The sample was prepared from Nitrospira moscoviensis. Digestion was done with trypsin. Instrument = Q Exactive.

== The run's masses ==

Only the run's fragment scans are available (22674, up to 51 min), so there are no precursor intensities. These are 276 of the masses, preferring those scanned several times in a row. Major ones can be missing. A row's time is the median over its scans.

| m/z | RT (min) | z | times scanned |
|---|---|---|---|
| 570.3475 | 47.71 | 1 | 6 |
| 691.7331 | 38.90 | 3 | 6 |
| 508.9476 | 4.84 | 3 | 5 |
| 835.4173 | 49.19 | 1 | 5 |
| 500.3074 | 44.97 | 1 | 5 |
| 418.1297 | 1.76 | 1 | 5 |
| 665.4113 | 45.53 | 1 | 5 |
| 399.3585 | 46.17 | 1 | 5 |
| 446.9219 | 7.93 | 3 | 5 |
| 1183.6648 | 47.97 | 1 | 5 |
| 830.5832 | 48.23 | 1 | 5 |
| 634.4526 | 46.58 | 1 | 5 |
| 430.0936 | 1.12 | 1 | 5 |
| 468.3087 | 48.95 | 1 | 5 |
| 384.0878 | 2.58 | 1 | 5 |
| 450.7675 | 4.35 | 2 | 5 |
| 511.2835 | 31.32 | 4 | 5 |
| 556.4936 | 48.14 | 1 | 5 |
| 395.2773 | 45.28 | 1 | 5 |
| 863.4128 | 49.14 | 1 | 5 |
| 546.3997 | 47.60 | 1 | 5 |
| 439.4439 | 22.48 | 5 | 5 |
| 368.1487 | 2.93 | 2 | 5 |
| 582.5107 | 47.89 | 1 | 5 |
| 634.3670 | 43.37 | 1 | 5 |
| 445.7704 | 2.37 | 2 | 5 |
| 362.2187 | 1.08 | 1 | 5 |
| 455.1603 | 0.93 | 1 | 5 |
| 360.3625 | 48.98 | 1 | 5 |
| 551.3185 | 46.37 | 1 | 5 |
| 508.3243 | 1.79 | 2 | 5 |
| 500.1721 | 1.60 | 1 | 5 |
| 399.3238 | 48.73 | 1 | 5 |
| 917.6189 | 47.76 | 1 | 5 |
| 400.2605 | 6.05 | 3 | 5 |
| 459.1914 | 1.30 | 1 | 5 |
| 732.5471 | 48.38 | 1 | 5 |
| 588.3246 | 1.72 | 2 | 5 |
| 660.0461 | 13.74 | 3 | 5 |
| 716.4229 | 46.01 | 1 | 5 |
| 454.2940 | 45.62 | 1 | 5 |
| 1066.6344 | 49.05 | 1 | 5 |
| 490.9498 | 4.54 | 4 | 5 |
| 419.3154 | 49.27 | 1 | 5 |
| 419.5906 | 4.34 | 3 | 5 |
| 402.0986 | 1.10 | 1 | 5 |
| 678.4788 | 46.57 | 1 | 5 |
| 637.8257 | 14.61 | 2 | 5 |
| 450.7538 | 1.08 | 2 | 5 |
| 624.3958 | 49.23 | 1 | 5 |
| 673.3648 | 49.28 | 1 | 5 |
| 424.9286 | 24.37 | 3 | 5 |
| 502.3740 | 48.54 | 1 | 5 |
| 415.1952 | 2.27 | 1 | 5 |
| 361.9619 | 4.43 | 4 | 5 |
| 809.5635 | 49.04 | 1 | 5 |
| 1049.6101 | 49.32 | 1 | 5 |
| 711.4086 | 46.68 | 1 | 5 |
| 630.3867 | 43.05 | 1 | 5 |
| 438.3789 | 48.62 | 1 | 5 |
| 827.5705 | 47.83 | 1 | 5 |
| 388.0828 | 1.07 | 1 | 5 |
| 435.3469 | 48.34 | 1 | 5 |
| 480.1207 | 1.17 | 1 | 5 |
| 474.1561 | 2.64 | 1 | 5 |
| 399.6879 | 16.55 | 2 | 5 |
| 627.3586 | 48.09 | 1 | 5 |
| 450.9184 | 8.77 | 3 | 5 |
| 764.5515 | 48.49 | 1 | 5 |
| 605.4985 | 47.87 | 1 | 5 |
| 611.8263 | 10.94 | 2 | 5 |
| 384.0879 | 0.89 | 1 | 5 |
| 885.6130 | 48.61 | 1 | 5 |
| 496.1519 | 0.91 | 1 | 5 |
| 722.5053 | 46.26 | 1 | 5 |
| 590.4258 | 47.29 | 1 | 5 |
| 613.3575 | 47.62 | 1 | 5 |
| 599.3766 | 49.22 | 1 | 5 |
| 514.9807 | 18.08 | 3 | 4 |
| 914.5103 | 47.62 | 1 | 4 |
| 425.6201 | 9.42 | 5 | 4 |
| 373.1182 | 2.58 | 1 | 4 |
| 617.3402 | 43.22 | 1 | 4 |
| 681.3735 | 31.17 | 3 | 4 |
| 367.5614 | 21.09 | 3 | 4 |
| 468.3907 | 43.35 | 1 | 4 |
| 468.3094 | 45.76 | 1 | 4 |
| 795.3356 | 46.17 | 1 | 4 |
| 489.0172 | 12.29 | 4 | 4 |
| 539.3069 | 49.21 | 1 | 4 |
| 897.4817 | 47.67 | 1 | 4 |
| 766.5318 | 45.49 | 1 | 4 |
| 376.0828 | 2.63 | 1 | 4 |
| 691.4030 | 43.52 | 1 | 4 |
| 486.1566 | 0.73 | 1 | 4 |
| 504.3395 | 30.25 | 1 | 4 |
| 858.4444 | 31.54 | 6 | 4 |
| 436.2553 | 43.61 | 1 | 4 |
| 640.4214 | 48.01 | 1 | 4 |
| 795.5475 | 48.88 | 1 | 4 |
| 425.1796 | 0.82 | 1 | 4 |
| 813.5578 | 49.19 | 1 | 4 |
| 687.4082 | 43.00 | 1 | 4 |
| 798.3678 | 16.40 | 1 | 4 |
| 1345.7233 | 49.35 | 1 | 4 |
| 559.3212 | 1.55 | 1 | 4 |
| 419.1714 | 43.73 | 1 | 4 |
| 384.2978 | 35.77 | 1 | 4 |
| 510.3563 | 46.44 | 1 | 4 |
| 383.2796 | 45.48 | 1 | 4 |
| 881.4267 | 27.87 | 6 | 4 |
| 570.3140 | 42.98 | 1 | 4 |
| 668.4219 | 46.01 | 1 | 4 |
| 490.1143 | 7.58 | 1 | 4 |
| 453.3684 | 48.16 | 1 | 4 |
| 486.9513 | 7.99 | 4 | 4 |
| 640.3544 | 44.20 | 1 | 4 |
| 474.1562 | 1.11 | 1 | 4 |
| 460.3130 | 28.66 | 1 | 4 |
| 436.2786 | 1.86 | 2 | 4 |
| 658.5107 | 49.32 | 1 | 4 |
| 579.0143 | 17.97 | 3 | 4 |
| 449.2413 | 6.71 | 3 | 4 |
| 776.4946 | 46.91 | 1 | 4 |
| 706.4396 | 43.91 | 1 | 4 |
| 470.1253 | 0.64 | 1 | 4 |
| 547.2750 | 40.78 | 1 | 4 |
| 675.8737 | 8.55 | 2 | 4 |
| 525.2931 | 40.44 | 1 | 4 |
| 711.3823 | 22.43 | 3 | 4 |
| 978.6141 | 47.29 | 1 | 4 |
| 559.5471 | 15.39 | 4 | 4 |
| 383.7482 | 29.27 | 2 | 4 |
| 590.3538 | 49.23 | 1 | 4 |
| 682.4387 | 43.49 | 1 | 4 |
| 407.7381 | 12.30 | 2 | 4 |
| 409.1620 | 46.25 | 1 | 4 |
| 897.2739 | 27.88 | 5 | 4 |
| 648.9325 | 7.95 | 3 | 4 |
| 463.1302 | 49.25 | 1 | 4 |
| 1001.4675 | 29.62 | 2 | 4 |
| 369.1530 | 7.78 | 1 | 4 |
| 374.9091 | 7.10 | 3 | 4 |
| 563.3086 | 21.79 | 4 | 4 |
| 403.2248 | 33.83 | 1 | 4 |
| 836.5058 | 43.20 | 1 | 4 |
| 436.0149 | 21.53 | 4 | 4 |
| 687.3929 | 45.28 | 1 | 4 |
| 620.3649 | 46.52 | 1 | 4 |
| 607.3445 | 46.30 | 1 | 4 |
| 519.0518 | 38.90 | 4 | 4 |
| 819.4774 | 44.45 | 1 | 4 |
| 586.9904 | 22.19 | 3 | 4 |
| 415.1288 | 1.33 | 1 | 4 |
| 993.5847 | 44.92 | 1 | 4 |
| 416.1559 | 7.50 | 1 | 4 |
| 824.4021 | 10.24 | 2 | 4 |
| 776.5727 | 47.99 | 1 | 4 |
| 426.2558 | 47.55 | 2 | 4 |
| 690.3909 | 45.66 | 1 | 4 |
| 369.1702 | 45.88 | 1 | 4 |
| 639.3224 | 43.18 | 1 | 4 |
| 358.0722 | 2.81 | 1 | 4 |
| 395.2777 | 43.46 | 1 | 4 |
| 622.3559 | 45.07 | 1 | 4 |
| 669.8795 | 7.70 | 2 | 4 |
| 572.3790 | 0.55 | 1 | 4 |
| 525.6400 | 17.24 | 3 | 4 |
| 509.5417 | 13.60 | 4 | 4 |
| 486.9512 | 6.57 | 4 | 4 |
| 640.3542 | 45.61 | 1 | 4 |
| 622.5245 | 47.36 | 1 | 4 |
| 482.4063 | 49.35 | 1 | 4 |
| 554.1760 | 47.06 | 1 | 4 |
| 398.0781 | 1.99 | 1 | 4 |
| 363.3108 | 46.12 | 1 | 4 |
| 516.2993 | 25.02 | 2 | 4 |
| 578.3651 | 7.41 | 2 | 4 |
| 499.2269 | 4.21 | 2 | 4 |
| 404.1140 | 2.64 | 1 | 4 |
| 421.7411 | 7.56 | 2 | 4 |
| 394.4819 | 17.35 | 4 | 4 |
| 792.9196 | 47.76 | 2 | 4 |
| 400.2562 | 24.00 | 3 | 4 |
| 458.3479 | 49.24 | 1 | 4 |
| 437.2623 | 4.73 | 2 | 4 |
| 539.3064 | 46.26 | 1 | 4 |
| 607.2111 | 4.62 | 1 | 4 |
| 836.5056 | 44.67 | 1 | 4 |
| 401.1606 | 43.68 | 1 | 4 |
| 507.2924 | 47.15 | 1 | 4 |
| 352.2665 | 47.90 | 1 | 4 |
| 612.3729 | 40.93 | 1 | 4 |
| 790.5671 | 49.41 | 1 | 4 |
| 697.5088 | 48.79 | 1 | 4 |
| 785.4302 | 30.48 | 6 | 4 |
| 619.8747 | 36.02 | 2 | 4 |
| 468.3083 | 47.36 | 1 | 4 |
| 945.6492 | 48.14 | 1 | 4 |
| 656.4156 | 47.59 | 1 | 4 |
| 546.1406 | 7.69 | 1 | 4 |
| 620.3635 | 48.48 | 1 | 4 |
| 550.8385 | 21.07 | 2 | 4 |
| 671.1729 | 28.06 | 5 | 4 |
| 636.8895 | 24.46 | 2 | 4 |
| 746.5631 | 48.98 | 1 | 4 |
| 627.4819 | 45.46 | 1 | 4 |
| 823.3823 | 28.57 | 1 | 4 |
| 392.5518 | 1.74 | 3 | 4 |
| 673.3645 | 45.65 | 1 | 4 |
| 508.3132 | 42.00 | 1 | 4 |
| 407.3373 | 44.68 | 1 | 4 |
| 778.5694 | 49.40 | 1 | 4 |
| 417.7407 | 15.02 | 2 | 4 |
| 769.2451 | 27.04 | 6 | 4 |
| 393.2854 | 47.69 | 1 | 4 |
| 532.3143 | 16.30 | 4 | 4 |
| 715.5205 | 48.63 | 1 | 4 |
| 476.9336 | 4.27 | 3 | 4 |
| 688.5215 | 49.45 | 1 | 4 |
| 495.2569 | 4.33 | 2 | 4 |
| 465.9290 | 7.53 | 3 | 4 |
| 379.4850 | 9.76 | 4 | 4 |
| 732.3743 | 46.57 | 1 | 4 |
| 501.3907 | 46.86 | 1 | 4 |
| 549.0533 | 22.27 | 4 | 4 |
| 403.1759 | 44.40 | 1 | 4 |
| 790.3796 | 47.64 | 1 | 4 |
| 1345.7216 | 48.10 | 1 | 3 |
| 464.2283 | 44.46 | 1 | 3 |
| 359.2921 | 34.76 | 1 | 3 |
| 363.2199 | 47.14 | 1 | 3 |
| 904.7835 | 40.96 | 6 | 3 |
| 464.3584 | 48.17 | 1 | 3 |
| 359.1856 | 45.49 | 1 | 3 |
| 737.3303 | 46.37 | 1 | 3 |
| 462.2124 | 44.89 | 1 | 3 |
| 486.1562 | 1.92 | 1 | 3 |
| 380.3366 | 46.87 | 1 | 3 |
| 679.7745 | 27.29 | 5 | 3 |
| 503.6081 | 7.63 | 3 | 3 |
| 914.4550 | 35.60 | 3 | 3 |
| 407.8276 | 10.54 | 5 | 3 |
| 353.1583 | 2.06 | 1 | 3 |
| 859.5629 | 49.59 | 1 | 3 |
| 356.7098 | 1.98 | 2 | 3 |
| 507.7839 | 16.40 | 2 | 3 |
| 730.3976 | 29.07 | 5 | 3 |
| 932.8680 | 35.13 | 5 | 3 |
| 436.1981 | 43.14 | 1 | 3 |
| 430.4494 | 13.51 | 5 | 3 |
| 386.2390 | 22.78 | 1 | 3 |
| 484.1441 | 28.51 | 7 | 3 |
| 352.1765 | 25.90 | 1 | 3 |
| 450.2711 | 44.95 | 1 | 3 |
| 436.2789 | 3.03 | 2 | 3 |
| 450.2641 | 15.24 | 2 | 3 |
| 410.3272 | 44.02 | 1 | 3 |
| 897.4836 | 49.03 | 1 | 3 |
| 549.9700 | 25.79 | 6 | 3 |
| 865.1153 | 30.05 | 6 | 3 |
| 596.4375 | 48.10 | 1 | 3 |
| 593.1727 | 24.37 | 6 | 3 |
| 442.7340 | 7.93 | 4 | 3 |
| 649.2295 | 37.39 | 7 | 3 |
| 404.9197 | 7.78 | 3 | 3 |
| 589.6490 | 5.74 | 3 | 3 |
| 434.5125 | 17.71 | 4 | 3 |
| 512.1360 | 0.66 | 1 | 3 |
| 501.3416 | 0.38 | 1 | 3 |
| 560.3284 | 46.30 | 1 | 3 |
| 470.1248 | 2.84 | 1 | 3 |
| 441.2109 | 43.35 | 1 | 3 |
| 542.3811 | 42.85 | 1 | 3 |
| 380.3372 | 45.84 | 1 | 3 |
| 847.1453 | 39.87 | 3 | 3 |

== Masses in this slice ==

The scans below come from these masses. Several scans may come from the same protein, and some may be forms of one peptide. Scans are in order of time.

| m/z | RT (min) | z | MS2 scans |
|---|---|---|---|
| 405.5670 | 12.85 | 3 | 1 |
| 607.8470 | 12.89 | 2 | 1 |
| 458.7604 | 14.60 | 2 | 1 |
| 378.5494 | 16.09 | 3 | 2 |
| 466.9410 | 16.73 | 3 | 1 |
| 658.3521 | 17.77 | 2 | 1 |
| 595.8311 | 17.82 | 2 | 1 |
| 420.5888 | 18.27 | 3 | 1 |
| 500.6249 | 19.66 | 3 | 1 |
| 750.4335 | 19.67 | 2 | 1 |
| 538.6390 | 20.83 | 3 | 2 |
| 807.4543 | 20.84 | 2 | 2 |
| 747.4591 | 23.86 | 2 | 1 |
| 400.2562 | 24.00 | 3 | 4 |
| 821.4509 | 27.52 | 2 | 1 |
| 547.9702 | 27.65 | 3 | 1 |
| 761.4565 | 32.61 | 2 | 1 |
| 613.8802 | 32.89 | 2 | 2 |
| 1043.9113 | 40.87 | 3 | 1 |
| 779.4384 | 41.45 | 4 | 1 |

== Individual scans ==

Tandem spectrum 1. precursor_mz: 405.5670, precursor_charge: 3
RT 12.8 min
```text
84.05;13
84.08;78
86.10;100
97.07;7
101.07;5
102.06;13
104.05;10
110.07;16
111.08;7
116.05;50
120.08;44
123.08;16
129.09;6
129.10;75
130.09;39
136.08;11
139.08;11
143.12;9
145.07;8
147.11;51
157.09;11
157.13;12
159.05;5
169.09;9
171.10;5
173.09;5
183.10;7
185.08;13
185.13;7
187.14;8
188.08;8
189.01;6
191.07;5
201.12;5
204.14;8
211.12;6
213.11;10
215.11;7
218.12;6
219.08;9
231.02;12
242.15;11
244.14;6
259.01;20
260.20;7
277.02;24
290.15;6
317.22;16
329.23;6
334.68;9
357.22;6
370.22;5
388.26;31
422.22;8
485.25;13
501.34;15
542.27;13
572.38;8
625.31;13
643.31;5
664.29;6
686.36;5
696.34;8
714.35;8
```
Interpretation: ARAADGTALAGLK (0.99)
From: Multifunctional fusion protein (rplJL, A0A0K2G9H7)
Peak labels:
- 86.10: imm(L/I)
- 84.08: imm(K-NH3)
- 129.10: y1-H2O
- 147.11: y1
- 130.09: y1-NH3
- 388.26: y4
- 317.22: y3
- 501.34: y5
- 485.25: b5
- 625.31: b7-H2O
- 542.27: b6
- 242.15: int LAG
- 696.34: b8-H2O
- 572.38: y6
- 714.35: b8
- 260.20: y2
- 211.12: b2-NH3
- 686.36: a8
- 643.31: b7
- 370.22: b4

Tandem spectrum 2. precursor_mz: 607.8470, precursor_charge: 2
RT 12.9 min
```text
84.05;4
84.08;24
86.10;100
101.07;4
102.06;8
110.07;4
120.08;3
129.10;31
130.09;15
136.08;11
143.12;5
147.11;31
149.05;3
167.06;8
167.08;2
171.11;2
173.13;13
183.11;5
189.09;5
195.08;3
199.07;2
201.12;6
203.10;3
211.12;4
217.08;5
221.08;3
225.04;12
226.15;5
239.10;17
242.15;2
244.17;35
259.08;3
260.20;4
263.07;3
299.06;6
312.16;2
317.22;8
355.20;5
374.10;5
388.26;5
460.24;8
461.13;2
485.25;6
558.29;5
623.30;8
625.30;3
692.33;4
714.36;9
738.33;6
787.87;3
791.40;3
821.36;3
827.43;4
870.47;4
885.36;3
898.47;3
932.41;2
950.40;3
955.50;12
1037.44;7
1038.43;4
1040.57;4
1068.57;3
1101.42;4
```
The same neutral mass as scan 1, in a different charge state and at about the same time. Shared peaks include scan 1's b5, b8, y1, y2, y3 and y4.
Interpretation: ARAADGTALAGLK (0.99)
From: Multifunctional fusion protein (rplJL, A0A0K2G9H7)
Peak labels:
- 86.10: imm(L/I)
- 129.10: y1-H2O
- 147.11: y1
- 84.08: imm(K-NH3)
- 130.09: y1-NH3
- 955.50: b11
- 714.36: b8
- 317.22: y3
- 485.25: b5
- 388.26: y4
- 260.20: y2
- 211.12: b2-NH3
- 898.47: b10
- 1068.57: b12
- 625.30: b7-H2O
- 242.15: int LAG

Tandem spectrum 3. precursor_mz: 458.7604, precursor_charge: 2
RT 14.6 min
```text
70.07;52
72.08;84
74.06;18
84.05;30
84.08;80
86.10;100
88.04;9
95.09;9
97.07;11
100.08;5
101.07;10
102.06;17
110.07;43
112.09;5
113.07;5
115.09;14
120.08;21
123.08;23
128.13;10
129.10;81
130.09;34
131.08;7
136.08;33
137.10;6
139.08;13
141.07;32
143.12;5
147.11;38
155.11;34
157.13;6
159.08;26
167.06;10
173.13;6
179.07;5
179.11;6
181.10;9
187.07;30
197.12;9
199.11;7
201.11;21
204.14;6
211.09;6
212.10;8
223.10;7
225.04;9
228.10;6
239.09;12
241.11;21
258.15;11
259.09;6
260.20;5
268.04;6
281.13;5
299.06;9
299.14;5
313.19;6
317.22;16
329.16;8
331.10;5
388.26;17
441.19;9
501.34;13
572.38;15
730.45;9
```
Compared with scan 1, the neutral mass is about 298.17 Da lighter. The peaks in common include that scan's y1, y2, y3, y4, y5 and y6. Shifted by that mass: scan 1's b5 to 187.07 (b2 here).
Interpretation: ADGTALAGLK (0.99)
From: Multifunctional fusion protein (rplJL, A0A0K2G9H7)
Peak labels:
- 86.10: imm(L/I)
- 129.10: y1-H2O
- 84.08: imm(K-NH3)
- 147.11: y1
- 130.09: y1-NH3
- 187.07: b2
- 159.08: a2
- 74.06: imm(T)
- 388.26: y4
- 317.22: y3
- 572.38: y6
- 501.34: y5
- 88.04: imm(D)
- 730.45: y8
- 313.19: int ALAG
- 260.20: y2

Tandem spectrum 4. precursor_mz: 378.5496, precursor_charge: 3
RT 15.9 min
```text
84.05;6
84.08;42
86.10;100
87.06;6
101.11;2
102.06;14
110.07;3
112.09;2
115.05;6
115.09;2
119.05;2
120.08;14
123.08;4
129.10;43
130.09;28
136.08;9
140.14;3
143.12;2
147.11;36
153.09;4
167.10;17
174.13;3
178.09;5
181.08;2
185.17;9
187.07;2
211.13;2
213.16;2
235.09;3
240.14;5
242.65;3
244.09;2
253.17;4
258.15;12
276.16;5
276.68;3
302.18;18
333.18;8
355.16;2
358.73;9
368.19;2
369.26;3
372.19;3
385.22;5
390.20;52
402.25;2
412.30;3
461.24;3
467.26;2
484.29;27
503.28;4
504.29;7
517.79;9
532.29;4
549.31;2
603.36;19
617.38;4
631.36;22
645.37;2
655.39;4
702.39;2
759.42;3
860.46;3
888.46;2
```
Interpretation: VLRDFIGGEK (0.99)
From: Multifunctional fusion protein (rplJL, A0A0K2G9H7)
Peak labels:
- 86.10: imm(L/I)
- 390.20: y4
- 129.10: y1-H2O
- 84.08: imm(K-NH3)
- 147.11: y1
- 130.09: y1-NH3
- 484.29: b4
- 631.36: b5
- 603.36: a5
- 120.08: imm(F)
- 102.06: imm(E)
- 258.15: y2-H2O
- 185.17: a2
- 517.79: y9++
- 333.18: y3
- 84.05: imm(E-H2O)
- 115.05: int GG
- 87.06: int GG-CO
- 276.16: y2
- 385.22: int LRD
- 503.28: y5
- 532.29: int LRDF
- 461.24: y8++
- 372.19: y4-H2O
- 242.65: b4++
- 369.26: b3
- 244.09: int GGE
- 213.16: b2
- 112.09: imm(R-NH3)
- 187.07: int GE
- 101.11: imm(K)
- 467.26: b4-NH3

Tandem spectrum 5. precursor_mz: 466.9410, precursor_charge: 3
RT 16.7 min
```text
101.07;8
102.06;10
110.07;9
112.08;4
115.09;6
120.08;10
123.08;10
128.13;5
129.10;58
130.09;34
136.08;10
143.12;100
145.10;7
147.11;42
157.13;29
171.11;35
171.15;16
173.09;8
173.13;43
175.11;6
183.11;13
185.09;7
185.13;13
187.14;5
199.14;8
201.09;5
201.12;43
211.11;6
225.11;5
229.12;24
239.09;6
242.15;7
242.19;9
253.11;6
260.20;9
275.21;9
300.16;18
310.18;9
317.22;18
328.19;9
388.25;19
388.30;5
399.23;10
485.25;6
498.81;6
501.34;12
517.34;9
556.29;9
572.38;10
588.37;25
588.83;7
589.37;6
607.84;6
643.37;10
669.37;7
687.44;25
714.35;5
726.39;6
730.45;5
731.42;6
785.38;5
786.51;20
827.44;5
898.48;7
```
Against scan 2, this peptide measures about 184.12 Da heavier. Recurring here: scan 2's y1, y2, y3 and y4. Moved by the same mass: scan 2's b5 to 669.37 (b7 here), b8 to 898.48 (b10 here).
Interpretation: LAARAADGTALAGLK (0.99)
From: Multifunctional fusion protein (rplJL, A0A0K2G9H7)
Peak labels:
- 129.10: y1-H2O
- 147.11: y1
- 130.09: y1-NH3
- 157.13: a2
- 388.25: y4
- 317.22: y3
- 185.13: b2
- 501.34: y5
- 643.37: y14++
- 572.38: y6
- 242.19: y2-H2O
- 260.20: y2
- 242.15: int LAG
- 669.37: b7
- 898.48: b10
- 726.39: b8
- 607.84: y13++
- 730.45: y8
- 827.44: b9

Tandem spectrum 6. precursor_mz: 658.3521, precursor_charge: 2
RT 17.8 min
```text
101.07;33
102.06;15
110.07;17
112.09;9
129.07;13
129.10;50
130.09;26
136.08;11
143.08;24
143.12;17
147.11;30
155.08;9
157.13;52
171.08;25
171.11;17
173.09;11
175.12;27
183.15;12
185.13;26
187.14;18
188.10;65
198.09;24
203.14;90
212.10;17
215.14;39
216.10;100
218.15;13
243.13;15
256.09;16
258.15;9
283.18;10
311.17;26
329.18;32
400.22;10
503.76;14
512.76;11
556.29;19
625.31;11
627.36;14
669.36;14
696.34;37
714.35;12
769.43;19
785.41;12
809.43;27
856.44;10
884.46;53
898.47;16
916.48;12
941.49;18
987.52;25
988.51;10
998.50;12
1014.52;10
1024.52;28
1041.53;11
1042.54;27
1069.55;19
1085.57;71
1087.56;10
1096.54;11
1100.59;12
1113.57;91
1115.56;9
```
Interpretation: NTLAARAADGTALA (0.99)
From: Multifunctional fusion protein (rplJL, A0A0K2G9H7)
Peak labels:
- 216.10: b2
- 1113.57: b12
- 203.14: y2
- 1085.57: a12
- 188.10: a2
- 884.46: b9
- 215.14: int TL
- 329.18: b3
- 1024.52: b11-H2O
- 1042.54: b11
- 185.13: y2-H2O
- 311.17: b3-H2O
- 987.52: y11
- 143.08: int AA
- 198.09: b2-H2O
- 769.43: b8
- 941.49: b10
- 187.14: int TL-CO
- 898.47: y10-H2O
- 627.36: b6
- 916.48: y10
- 512.76: b11-H2O++
- 1096.54: b12-NH3
- 173.09: int TA
- 400.22: b4
- 155.08: int TA-H2O
- 112.09: imm(R-NH3)

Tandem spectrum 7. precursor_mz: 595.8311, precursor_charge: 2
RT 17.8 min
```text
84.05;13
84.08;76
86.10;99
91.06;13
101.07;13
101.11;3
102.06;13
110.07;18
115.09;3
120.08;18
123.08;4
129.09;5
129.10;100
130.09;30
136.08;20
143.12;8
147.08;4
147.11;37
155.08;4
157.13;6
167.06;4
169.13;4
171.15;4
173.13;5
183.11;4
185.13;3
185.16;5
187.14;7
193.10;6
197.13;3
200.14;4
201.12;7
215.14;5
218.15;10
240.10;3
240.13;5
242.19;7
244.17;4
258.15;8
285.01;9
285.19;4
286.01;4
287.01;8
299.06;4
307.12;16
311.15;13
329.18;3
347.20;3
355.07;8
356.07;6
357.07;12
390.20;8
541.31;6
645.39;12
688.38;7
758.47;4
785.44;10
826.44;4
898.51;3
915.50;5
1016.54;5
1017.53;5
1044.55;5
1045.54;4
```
Relative to scan 4, this peptide measures about 57.02 Da heavier. The peaks in common include scan 4's y1 and y4. Moved by the same mass: scan 4's b4 to 541.31, b5 to 688.38.
Interpretation: [Carbamidomethyl]-VLRDFIGGEK (0.60); else VLRD[Carbamidomethyl]FIGGEK (0.10)
Same sequence; the site is what is uncertain.
From: Multifunctional fusion protein (rplJL, A0A0K2G9H7), if the peptide is right
Peak labels, assuming the first:
- 129.10: a1
- 86.10: imm(L/I)
- 84.08: imm(K-NH3)
- 147.11: y1
- 130.09: y1-NH3
- 120.08: imm(F)
- 84.05: imm(E-H2O)
- 102.06: imm(E)
- 258.15: y2-H2O
- 390.20: y4
- 688.38: b5
- 242.19: a2
- 541.31: b4
- 1017.53: y9-NH3
- 915.50: b8
- 1044.55: b9
- 101.11: imm(K)

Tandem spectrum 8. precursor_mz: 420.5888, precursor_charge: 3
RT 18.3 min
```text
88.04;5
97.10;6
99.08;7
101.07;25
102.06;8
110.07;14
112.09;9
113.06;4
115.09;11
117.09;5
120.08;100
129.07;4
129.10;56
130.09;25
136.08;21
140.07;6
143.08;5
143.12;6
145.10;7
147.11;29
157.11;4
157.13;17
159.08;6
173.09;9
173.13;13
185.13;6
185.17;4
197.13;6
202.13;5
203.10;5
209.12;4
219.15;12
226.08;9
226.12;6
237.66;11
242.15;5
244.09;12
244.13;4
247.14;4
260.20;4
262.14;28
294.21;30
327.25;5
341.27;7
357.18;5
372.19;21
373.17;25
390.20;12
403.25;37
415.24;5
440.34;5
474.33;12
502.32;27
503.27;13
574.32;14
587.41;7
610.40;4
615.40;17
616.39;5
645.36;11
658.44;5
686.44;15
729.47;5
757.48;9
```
Interpretation: FVRVIAAIQDK (0.99)
From: Multifunctional fusion protein (rplJL, A0A0K2G9H7)
Peak labels:
- 120.08: imm(F)
- 129.10: y1-H2O
- 403.25: b3
- 147.11: y1
- 262.14: y2
- 502.32: b4
- 101.07: imm(Q)
- 130.09: y1-NH3
- 373.17: y3-NH3
- 372.19: y3-H2O
- 615.40: b5
- 157.13: int IA-CO
- 686.44: b6
- 574.32: y5
- 244.09: int QD
- 390.20: y3
- 219.15: a2
- 115.09: int AA-CO
- 645.36: y6
- 112.09: imm(R-NH3)
- 757.48: b7
- 185.13: int IA
- 658.44: a6
- 357.18: int IQD
- 242.15: int IQ
- 202.13: b3++
- 88.04: imm(D)
- 143.08: int AA
- 244.13: y2-H2O
- 247.14: b2

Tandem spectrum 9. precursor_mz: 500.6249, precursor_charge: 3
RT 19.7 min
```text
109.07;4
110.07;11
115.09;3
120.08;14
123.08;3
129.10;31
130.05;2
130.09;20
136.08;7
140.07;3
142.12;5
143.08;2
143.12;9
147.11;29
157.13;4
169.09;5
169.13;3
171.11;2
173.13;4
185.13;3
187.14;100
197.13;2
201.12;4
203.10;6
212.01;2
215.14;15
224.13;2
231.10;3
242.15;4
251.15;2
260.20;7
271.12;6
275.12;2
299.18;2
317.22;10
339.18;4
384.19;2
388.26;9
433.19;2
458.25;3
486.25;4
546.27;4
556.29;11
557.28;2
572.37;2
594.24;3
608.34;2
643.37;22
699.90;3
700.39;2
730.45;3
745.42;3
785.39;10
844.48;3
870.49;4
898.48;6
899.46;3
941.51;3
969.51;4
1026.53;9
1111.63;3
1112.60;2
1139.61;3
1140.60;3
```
Relative to scan 5, this peptide measures about 101.05 Da heavier. Shared peaks include that scan's y1, y2, y3, y4, y6, y8 and y14++.
Interpretation: TLAARAADGTALAGLK (0.99)
From: Multifunctional fusion protein (rplJL, A0A0K2G9H7)
Peak labels:
- 187.14: a2
- 129.10: y1-H2O
- 147.11: y1
- 643.37: y14++
- 130.09: y1-NH3
- 215.14: b2
- 317.22: y3
- 388.26: y4
- 143.12: int GL-CO
- 260.20: y2
- 242.15: int LAG
- 157.13: int LA-CO
- 730.45: y8
- 699.90: y15++
- 115.09: int AA-CO
- 185.13: int LA
- 572.37: y6
- 171.11: int GL
- 299.18: int AAR
- 143.08: int AA
- 197.13: b2-H2O
- 1112.60: b12

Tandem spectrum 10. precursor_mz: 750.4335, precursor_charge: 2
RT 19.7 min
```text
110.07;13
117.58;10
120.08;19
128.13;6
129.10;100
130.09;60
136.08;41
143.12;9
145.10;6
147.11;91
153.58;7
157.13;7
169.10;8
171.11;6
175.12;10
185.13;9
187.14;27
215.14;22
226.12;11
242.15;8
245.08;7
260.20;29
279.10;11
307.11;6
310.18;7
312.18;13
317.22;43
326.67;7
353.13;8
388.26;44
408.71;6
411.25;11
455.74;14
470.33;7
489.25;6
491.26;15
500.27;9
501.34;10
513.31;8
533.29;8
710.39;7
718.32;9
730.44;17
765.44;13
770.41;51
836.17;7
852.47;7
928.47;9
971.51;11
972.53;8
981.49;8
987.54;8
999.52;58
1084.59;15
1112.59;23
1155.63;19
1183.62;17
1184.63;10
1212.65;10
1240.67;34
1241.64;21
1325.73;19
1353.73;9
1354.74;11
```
Same neutral mass as scan 9, in a different charge state and at about the same time. The peaks in common include that scan's b2, b12, y1, y2, y3, y4 and y8.
Interpretation: TLAARAADGTALAGLK (0.99)
From: Multifunctional fusion protein (rplJL, A0A0K2G9H7)
Peak labels:
- 129.10: y1-H2O
- 147.11: y1
- 130.09: y1-NH3
- 999.52: b11
- 770.41: b8
- 388.26: y4
- 317.22: y3
- 1240.67: b14
- 260.20: y2
- 187.14: a2
- 1112.59: b12
- 215.14: b2
- 730.44: y8
- 491.26: b11-H2O++
- 455.74: b10-H2O++
- 1354.74: b15 13C
- 501.34: y5
- 928.47: b10
- 1353.73: b15
- 500.27: b11++
- 143.12: int GL-CO
- 185.13: int LA
- 987.54: y11
- 242.15: int LAG
- 513.31: b5
- 157.13: int LA-CO
- 171.11: int GL

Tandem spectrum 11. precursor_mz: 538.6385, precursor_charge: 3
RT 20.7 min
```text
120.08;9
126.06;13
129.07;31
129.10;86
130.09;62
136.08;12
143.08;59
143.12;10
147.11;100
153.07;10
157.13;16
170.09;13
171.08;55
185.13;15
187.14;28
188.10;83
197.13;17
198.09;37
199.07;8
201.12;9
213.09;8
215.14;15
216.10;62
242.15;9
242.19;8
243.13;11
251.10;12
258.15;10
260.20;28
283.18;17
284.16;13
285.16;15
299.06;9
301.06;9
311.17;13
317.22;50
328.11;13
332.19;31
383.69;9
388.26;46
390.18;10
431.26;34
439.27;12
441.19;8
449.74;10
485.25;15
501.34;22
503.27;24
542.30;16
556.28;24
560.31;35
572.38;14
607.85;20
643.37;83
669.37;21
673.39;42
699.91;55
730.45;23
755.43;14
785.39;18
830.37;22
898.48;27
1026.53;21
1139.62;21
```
Compared with scan 9, the neutral mass is about 114.04 Da heavier. The peaks in common include that scan's y1, y2, y3, y4, y6, y8, y14++ and y15++.
Interpretation: NTLAARAADGTALAGLK (0.99)
From: Multifunctional fusion protein (rplJL, A0A0K2G9H7)
Peak labels:
- 147.11: y1
- 129.10: y1-H2O
- 643.37: y14++
- 188.10: a2
- 130.09: y1-NH3
- 216.10: b2
- 143.08: int AA
- 699.91: y15++
- 317.22: y3
- 388.26: y4
- 198.09: b2-H2O
- 129.07: int AG
- 187.14: int TL-CO
- 260.20: y2
- 730.45: y8
- 501.34: y5
- 607.85: y13++
- 197.13: int TL-H2O
- 157.13: int LA-CO
- 185.13: int LA
- 215.14: int TL
- 572.38: y6
- 311.17: b3-H2O
- 242.15: int LAG
- 242.19: y2-H2O
- 199.07: b2-NH3

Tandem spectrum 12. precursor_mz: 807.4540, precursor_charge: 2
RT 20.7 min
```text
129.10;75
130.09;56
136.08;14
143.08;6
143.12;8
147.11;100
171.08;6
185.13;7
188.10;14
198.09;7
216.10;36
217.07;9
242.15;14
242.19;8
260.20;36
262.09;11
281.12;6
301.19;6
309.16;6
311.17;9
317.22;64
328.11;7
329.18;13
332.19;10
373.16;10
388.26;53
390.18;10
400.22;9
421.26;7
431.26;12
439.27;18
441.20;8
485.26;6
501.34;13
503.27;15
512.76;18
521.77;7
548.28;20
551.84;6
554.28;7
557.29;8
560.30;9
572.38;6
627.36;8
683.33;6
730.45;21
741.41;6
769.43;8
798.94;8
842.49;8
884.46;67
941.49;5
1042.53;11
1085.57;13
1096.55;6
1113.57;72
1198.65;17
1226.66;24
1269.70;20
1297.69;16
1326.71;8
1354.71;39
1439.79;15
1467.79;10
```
Same neutral mass as scan 11, in a different charge state and at about the same time. Shared peaks include scan 11's b2, y1, y2, y3, y4, y5, y6 and y8.
Interpretation: NTLAARAADGTALAGLK (0.99)
From: Multifunctional fusion protein (rplJL, A0A0K2G9H7)
Peak labels:
- 147.11: y1
- 129.10: y1-H2O
- 1113.57: b12
- 884.46: b9
- 317.22: y3
- 130.09: y1-NH3
- 388.26: y4
- 1354.71: b15
- 216.10: b2
- 260.20: y2
- 1226.66: b13
- 730.45: y8
- 1269.70: a14
- 548.28: b12-H2O++
- 512.76: b11-H2O++
- 1198.65: a13
- 1297.69: b14
- 1439.79: a16
- 188.10: a2
- 242.15: int LAG
- 501.34: y5
- 329.18: b3
- 1085.57: a12
- 1042.53: b11
- 1467.79: b16
- 311.17: b3-H2O
- 400.22: b4
- 798.94: precursor-NH3++
- 242.19: y2-H2O
- 557.29: b12++
- 769.43: b8
- 627.36: b6
- 1326.71: a15
- 198.09: b2-H2O
- 185.13: int LA
- 521.77: b11++
- 1096.55: b12-NH3
- 572.38: y6
- 143.08: int AA
- 301.19: a3
- 941.49: b10

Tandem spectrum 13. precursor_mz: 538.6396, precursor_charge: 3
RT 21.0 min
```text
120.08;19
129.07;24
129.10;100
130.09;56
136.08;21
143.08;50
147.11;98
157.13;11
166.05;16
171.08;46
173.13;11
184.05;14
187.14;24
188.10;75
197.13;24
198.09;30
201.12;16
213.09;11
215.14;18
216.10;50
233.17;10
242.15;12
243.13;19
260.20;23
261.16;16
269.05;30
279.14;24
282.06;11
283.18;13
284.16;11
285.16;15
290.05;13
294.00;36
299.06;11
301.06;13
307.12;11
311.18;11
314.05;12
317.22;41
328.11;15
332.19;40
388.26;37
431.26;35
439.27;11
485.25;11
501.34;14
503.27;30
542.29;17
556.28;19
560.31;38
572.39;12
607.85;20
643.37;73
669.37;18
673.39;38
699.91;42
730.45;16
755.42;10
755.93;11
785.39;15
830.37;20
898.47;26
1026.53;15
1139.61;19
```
Same precursor as scan 11 and at about the same time. The peaks in common include scan 11's y2, y3, y4, y5, y8, y13++, y14++ and y15++.
Interpretation: NTLAARAADGTALAGLK (0.99)
From: Multifunctional fusion protein (rplJL, A0A0K2G9H7)
Peak labels:
- 129.10: y1-H2O
- 147.11: y1
- 188.10: a2
- 643.37: y14++
- 130.09: y1-NH3
- 216.10: b2
- 699.91: y15++
- 317.22: y3
- 388.26: y4
- 198.09: b2-H2O
- 260.20: y2
- 607.85: y13++
- 730.45: y8
- 501.34: y5
- 242.15: int LAG
- 311.18: b3-H2O

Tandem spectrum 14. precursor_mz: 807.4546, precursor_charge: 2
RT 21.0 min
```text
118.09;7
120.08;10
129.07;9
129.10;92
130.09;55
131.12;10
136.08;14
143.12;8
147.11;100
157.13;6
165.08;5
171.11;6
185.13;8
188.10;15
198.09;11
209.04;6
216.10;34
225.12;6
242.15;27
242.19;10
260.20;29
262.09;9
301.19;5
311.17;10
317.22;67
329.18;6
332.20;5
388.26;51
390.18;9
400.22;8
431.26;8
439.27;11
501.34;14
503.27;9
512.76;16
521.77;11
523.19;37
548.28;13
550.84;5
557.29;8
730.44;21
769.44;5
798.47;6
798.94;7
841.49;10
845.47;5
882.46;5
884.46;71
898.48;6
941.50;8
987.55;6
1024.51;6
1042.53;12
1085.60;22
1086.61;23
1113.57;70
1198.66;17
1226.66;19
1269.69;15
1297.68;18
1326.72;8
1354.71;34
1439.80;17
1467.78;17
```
Same neutral mass as scan 11, in a different charge state and at about the same time. Recurring here: that scan's b2, y1, y2, y3, y4, y5 and y8.
Interpretation: NTLAARAADGTALAGLK (0.99)
From: Multifunctional fusion protein (rplJL, A0A0K2G9H7)
Peak labels:
- 147.11: y1
- 129.10: y1-H2O
- 884.46: b9
- 1113.57: b12
- 317.22: y3
- 130.09: y1-NH3
- 388.26: y4
- 216.10: b2
- 1354.71: b15
- 260.20: y2
- 242.15: int LAG
- 730.44: y8
- 1226.66: b13
- 1297.68: b14
- 1439.80: a16
- 1198.66: a13
- 1467.78: b16
- 512.76: b11-H2O++
- 1269.69: a14
- 188.10: a2
- 501.34: y5
- 548.28: b12-H2O++
- 1042.53: b11
- 521.77: b11++
- 198.09: b2-H2O
- 311.17: b3-H2O
- 242.19: y2-H2O
- 129.07: int AG
- 185.13: int LA
- 557.29: b12++
- 941.50: b10
- 143.12: int GL-CO
- 1326.72: a15
- 400.22: b4
- 798.94: precursor-NH3++
- 329.18: b3
- 157.13: int LA-CO
- 171.11: int GL
- 987.55: y11
- 1024.51: b11-H2O
- 769.44: b8
- 845.47: y9
- 301.19: a3

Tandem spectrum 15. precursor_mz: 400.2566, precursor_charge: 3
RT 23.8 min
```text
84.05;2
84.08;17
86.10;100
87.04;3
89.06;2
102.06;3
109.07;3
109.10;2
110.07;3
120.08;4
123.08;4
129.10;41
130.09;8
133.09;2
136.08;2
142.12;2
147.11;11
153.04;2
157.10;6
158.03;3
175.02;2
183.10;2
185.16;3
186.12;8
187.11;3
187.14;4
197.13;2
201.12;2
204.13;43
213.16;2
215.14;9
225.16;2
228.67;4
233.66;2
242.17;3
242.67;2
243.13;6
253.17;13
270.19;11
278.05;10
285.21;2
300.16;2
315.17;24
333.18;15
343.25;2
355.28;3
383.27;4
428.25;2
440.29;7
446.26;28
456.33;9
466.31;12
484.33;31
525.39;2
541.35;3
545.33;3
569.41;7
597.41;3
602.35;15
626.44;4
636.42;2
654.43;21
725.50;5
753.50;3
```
Interpretation: IRITIGVLEGK (0.99)
From: Multifunctional fusion protein (rplJL, A0A0K2G9H7)
Peak labels:
- 86.10: imm(L/I)
- 204.13: y2
- 129.10: y1-H2O
- 484.33: b4
- 446.26: y4
- 315.17: y3-H2O
- 654.43: b6
- 84.08: imm(K-NH3)
- 602.35: y6
- 333.18: y3
- 253.17: b2-NH3
- 466.31: b4-H2O
- 270.19: b2
- 147.11: y1
- 456.33: a4
- 215.14: int IT
- 130.09: y1-NH3
- 186.12: y2-H2O
- 569.41: a5
- 243.13: int LE
- 157.10: int GV
- 725.50: a7
- 626.44: a6
- 187.14: int IT-CO
- 383.27: b3
- 545.33: y5
- 753.50: b7
- 185.16: int VL-CO
- 597.41: b5
- 355.28: a3
- 187.11: y2-NH3
- 102.06: imm(E)
- 84.05: imm(E-H2O)
- 300.16: int LEG
- 242.67: b4++
- 213.16: int VL
- 233.66: b4-H2O++
- 636.42: b6-H2O
- 428.25: y4-H2O
- 197.13: int IT-H2O

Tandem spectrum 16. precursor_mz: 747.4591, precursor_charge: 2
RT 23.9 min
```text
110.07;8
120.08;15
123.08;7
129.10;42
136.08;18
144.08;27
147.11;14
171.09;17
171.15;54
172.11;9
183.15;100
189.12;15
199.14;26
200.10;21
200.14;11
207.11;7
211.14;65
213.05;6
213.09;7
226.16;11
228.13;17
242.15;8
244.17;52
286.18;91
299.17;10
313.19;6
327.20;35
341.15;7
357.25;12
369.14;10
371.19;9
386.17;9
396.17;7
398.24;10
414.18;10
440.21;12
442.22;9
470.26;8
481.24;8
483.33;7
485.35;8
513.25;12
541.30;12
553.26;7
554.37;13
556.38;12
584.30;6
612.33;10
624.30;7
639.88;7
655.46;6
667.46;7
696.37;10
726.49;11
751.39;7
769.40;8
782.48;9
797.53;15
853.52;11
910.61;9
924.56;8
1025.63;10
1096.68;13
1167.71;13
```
Interpretation: VVQAADLAAVAKLPK (0.99)
From: Multifunctional fusion protein (rplJL, A0A0K2G9H7)
Peak labels:
- 171.15: a2
- 244.17: y2
- 129.10: y1-H2O
- 327.20: b3
- 199.14: b2
- 797.53: y8
- 147.11: y1
- 1096.68: y11
- 1167.71: y12
- 556.38: y5
- 357.25: y3
- 726.49: y7
- 226.16: y2-H2O
- 1025.63: y10
- 398.24: b4
- 299.17: int VQA
- 386.17: int QAAD
- 371.19: int AADL
- 910.61: y9
- 242.15: int AAV
- 485.35: y4
- 639.88: y13-NH3++
- 313.19: int AAVA
- 655.46: y6

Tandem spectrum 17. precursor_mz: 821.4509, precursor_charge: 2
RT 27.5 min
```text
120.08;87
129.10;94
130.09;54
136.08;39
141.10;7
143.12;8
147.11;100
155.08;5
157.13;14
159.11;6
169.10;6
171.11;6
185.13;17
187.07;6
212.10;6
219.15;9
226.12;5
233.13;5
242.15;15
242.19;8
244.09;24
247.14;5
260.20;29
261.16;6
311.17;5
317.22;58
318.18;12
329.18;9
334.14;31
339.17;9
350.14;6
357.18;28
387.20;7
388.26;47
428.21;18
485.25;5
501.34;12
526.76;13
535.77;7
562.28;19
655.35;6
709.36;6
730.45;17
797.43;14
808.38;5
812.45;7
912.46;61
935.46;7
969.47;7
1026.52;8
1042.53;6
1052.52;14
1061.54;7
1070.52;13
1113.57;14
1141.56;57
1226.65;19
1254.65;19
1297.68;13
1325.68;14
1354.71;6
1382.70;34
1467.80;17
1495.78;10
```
Relative to scan 13, the neutral mass is about 27.99 Da heavier. The peaks in common include that scan's y1, y2, y3, y4, y5 and y8. Shifted by that mass: scan 13's b2 to 244.09.
Interpretation: [Formyl]-NTLAARAADGTALAGLK (0.75); else NT[Formyl]LAARAADGTALAGLK (0.10)
Same sequence; the site is what is uncertain.
From: Multifunctional fusion protein (rplJL, A0A0K2G9H7)
Peak labels, assuming the first:
- 147.11: y1
- 129.10: y1-H2O
- 912.46: b9
- 317.22: y3
- 1141.56: b12
- 130.09: y1-NH3
- 388.26: y4
- 1382.70: b15
- 260.20: y2
- 357.18: b3
- 244.09: b2
- 1226.65: a13
- 562.28: b12-H2O++
- 1254.65: b13
- 428.21: b4
- 185.13: int LA
- 730.45: y8
- 1467.80: a16
- 242.15: int LAG
- 1113.57: a12
- 1052.52: b11-H2O
- 797.43: b8
- 1325.68: b14
- 157.13: int LA-CO
- 526.76: b11-H2O++
- 1297.68: a14
- 1070.52: b11
- 501.34: y5
- 1495.78: b16
- 329.18: a3
- 339.17: b3-H2O
- 143.12: int GL-CO
- 242.19: y2-H2O
- 969.47: b10
- 535.77: b11++
- 812.45: precursor-H2O++
- 187.07: int AD
- 655.35: b6
- 171.11: int GL
- 1042.53: a11
- 1354.71: a15
- 709.36: b7-NH3

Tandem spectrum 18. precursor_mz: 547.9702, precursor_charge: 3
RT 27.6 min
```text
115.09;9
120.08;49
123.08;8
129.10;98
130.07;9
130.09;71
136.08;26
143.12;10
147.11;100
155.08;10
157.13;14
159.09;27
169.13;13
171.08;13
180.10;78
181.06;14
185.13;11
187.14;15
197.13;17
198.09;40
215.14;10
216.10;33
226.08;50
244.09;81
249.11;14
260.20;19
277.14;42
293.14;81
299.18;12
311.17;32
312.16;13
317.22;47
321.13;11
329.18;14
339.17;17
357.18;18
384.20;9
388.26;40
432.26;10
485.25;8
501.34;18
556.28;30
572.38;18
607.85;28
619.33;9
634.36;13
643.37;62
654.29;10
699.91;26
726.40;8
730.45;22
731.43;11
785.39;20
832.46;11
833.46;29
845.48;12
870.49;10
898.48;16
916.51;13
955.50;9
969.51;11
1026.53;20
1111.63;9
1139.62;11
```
Relative to scan 13, this peptide measures about 27.99 Da heavier. Shared peaks include scan 13's y2, y3, y4, y5, y8, y13++, y14++ and y15++. Shifted by that mass: scan 13's b2 to 244.09.
Interpretation: [Formyl]-NTLAARAADGTALAGLK (0.90)
From: Multifunctional fusion protein (rplJL, A0A0K2G9H7)
Peak labels:
- 147.11: y1
- 129.10: y1-H2O
- 244.09: b2
- 130.09: y1-NH3
- 643.37: y14++
- 226.08: b2-H2O
- 317.22: y3
- 388.26: y4
- 216.10: a2
- 607.85: y13++
- 699.91: y15++
- 730.45: y8
- 260.20: y2
- 501.34: y5
- 357.18: b3
- 572.38: y6
- 339.17: b3-H2O
- 197.13: int TL-H2O
- 187.14: int TL-CO
- 329.18: a3
- 157.13: int LA-CO
- 916.51: y10
- 634.36: y14-H2O++
- 845.48: y9
- 299.18: int AAR
- 185.13: int LA
- 215.14: int TL
- 726.40: b7

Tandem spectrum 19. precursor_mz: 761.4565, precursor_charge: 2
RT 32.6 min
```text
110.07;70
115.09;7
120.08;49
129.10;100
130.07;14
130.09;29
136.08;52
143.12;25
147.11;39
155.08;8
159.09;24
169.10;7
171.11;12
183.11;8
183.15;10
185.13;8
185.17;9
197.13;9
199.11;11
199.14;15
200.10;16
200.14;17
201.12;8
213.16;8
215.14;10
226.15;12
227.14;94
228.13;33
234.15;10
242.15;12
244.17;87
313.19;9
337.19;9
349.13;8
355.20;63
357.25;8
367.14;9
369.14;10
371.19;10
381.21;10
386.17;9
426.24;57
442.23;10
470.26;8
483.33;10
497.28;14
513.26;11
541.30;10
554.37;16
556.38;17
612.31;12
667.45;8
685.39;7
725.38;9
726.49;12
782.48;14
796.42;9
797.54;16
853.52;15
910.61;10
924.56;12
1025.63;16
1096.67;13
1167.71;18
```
Against scan 16, the neutral mass is about 27.99 Da heavier. Recurring here: that scan's y2, y3, y5, y7, y9, y10, y11 and y12. Moved by the same mass: that scan's b2 to 227.14, b3 to 355.20, b4 to 426.24.
Interpretation: [Formyl]-VVQAADLAAVAKLPK (0.85)
From: Multifunctional fusion protein (rplJL, A0A0K2G9H7)
Peak labels:
- 129.10: y1-H2O
- 227.14: b2
- 244.17: y2
- 355.20: b3
- 426.24: b4
- 147.11: y1
- 228.13: int VQ
- 130.09: y1-NH3
- 143.12: int AV-CO
- 1167.71: y12
- 556.38: y5
- 200.14: int AK
- 200.10: int QA
- 1025.63: y10
- 199.14: a2
- 497.28: b5
- 1096.67: y11
- 242.15: int AAV
- 726.49: y7
- 171.11: int AV
- 226.15: y2-H2O
- 371.19: int AADL
- 910.61: y9
- 725.38: b7
- 313.19: int AAVA
- 337.19: b3-H2O
- 386.17: int QAAD
- 796.42: b8
- 357.25: y3
- 185.13: int LA

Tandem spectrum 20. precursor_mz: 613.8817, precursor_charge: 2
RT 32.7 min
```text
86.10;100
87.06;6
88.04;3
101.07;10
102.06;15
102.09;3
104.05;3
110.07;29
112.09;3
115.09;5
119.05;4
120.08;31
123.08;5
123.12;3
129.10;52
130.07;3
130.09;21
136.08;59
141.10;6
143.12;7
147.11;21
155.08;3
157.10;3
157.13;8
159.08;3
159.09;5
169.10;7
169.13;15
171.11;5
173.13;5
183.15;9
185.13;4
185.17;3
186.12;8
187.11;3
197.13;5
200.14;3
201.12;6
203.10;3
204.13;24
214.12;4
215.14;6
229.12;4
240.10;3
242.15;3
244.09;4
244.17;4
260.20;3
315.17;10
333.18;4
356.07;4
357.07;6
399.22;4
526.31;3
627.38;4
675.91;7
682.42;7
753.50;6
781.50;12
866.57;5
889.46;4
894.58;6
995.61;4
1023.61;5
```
Against scan 15, this peptide measures about 28.00 Da heavier. Recurring here: scan 15's y1, y2 and y3. Moved by the same mass: scan 15's b6 to 682.42, b7 to 781.50.
Interpretation: [Formyl]-IRITIGVLEGK (0.70)
From: Multifunctional fusion protein (rplJL, A0A0K2G9H7), if the peptide is right
Peak labels:
- 86.10: imm(L/I)
- 129.10: y1-H2O
- 204.13: y2
- 147.11: y1
- 130.09: y1-NH3
- 102.06: imm(E)
- 781.50: b7
- 315.17: y3-H2O
- 186.12: y2-H2O
- 682.42: b6
- 753.50: a7
- 894.58: b8
- 333.18: y3
- 399.22: int GVLE
- 187.11: y2-NH3
- 112.09: imm(R-NH3)

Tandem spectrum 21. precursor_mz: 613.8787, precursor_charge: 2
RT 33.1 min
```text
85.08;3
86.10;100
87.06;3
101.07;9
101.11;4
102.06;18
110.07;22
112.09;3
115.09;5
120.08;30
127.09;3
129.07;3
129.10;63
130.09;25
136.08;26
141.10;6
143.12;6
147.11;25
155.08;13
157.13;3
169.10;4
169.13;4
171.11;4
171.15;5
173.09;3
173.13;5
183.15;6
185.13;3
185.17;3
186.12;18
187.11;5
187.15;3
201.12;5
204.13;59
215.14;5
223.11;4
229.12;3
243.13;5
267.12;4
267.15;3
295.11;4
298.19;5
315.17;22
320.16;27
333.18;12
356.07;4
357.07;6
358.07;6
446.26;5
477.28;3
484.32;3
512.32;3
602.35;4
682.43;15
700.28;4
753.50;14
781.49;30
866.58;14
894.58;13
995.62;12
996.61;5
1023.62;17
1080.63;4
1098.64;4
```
Relative to scan 15, the neutral mass is about 27.99 Da heavier. Recurring here: that scan's y1, y2, y3, y4 and y6. Shifted by that mass: that scan's b2 to 298.19, b4 to 512.32, b6 to 682.43, b7 to 781.49.
Interpretation: [Formyl]-IRITIGVLEGK (0.85)
From: Multifunctional fusion protein (rplJL, A0A0K2G9H7)
Peak labels:
- 86.10: imm(L/I)
- 129.10: y1-H2O
- 204.13: y2
- 781.49: b7
- 147.11: y1
- 130.09: y1-NH3
- 315.17: y3-H2O
- 186.12: y2-H2O
- 102.06: imm(E)
- 1023.62: b9
- 682.43: b6
- 866.58: a8
- 753.50: a7
- 894.58: b8
- 995.62: a9
- 333.18: y3
- 143.12: int IG-CO
- 243.13: int LE
- 215.14: int IT
- 446.26: y4
- 187.11: y2-NH3
- 298.19: b2
- 101.11: imm(K)
- 171.11: int IG
- 1080.63: b10
- 602.35: y6
- 112.09: imm(R-NH3)
- 512.32: b4
- 187.15: int IT-CO
- 484.32: a4

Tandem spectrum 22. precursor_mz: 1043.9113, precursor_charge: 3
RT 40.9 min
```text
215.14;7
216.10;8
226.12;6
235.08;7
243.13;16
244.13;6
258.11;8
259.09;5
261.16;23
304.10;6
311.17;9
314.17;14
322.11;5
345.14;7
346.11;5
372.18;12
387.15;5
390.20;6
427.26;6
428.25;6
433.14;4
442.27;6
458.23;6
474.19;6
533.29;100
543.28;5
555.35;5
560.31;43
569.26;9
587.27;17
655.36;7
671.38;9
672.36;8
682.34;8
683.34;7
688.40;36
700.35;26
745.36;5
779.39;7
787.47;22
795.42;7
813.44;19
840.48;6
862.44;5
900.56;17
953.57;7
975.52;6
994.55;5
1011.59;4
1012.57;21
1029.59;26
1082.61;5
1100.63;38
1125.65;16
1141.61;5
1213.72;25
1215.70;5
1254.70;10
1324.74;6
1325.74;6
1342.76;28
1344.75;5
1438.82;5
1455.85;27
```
Interpretation: LSQEELIKAIESM[Oxidation]SVLELAELVKGLENK (0.99)
From: Multifunctional fusion protein (rplJL, A0A0K2G9H7)
Peak labels:
- 560.31: y5
- 1100.63: y10
- 688.40: y6
- 1342.76: y12
- 1455.85: y13
- 700.35: b6
- 1029.59: y9
- 1213.72: y11
- 261.16: y2
- 787.47: y7
- 1012.57: b9
- 813.44: b7
- 900.56: y8
- 587.27: b5
- 243.13: int EL
- 1125.65: b10
- 314.17: int AIE
- 1254.70: b11
- 569.26: b5-H2O
- 311.17: b3-H2O
- 258.11: int QE
- 682.34: b6-H2O
- 672.36: a6
- 216.10: int SQ
- 779.39: b14-H2O++
- 795.42: b7-H2O
- 215.14: int EL-CO
- 235.08: int SM[Oxidation]
- 345.14: int SQE
- 428.25: int KGLE
- 244.13: y2-NH3
- 474.19: int SQEE
- 442.27: y8-NH3++
- 458.23: b4
- 390.20: y3
- 427.26: int LELA
- 304.10: int SM[Oxidation]S-H2O
- 1325.74: y12-NH3
- 543.28: y5-NH3
- 259.09: int EE
- 1438.82: y13-NH3
- 387.15: int QEE
- 322.11: int SM[Oxidation]S
- 994.55: b9-H2O
- 1011.59: y9-H2O

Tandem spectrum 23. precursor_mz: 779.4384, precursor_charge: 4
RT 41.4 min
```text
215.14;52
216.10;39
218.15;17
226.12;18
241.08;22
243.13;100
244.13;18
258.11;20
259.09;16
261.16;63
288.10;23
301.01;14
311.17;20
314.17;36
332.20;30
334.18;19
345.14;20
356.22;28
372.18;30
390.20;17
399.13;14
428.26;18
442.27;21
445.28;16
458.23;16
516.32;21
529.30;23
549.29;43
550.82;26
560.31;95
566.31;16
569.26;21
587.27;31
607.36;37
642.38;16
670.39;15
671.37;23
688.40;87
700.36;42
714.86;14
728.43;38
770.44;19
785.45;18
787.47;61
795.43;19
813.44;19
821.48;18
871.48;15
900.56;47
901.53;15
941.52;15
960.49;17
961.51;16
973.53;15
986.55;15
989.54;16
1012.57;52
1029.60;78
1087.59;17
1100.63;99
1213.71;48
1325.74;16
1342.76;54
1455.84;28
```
Interpretation: LSQEELIKAIESMSVLELAELVKGLENK with an M+1 precursor (0.99)
From: Multifunctional fusion protein (rplJL, A0A0K2G9H7)
Peak labels:
- 243.13: int EL
- 1100.63: y10
- 560.31: y5
- 688.40: y6
- 1029.60: y9
- 261.16: y2
- 787.47: y7
- 1342.76: y12
- 215.14: int EL-CO
- 1012.57: b9
- 1213.71: y11
- 900.56: y8
- 700.36: b6
- 216.10: int SQ
- 728.43: y13++
- 607.36: y11++
- 314.17: int AIE
- 587.27: b5
- 372.18: y3-H2O
- 1455.84: y13
- 356.22: int ELI
- 550.82: y10++
- 671.37: b12++
- 241.08: int EE-H2O
- 569.26: b5-H2O
- 442.27: y8-NH3++
- 345.14: int SQE
- 311.17: b3-H2O
- 258.11: int QE
- 770.44: y7-NH3
- 813.44: b7
- 795.43: b7-H2O
- 821.48: y15++
- 785.45: a7
- 244.13: y2-NH3
- 390.20: y3
- 1325.74: y12-NH3
- 259.09: int EE
- 458.23: b4
- 670.39: y6-H2O

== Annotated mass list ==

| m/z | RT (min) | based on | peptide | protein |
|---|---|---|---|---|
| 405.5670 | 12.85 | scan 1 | ARAADGTALAGLK | rplJL |
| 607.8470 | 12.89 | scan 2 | ARAADGTALAGLK | rplJL |
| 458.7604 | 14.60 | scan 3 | ADGTALAGLK | rplJL |
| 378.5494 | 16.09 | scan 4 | VLRDFIGGEK | rplJL |
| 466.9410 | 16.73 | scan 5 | LAARAADGTALAGLK | rplJL |
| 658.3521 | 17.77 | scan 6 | NTLAARAADGTALA | rplJL |
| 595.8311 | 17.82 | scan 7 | [Carbamidomethyl]-VLRDFIGGEK (uncertain) | rplJL, if the peptide is right |
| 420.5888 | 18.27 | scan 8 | FVRVIAAIQDK | rplJL |
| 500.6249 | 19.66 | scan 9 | TLAARAADGTALAGLK | rplJL |
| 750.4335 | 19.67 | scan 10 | TLAARAADGTALAGLK | rplJL |
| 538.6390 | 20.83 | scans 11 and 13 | NTLAARAADGTALAGLK | rplJL |
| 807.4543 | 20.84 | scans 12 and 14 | NTLAARAADGTALAGLK | rplJL |
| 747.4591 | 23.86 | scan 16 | VVQAADLAAVAKLPK | rplJL |
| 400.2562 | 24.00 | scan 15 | IRITIGVLEGK | rplJL |
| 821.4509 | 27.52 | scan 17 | [Formyl]-NTLAARAADGTALAGLK (site uncertain) | rplJL |
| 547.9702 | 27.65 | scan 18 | [Formyl]-NTLAARAADGTALAGLK | rplJL |
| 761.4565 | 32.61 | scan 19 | [Formyl]-VVQAADLAAVAKLPK | rplJL |
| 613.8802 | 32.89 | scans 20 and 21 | [Formyl]-IRITIGVLEGK | rplJL |
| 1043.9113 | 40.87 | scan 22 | LSQEELIKAIESM[Oxidation]SVLELAELVKGLENK | rplJL |
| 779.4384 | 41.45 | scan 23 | LSQEELIKAIESMSVLELAELVKGLENK with an M+1 precursor | rplJL |

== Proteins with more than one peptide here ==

- Scans 1, 2, 3, 4, 5, 6, 8, 9, 10, 11, 12, 13, 14, 15, 16, 17, 18, 19, 21, 22 and 23: 11 peptides of Multifunctional fusion protein (rplJL, A0A0K2G9H7). These scans cover residues 55-71, 93-102, 107-132, 162-172 and 186-213 of its 312 residues. Scans 7 and 20 may belong here too.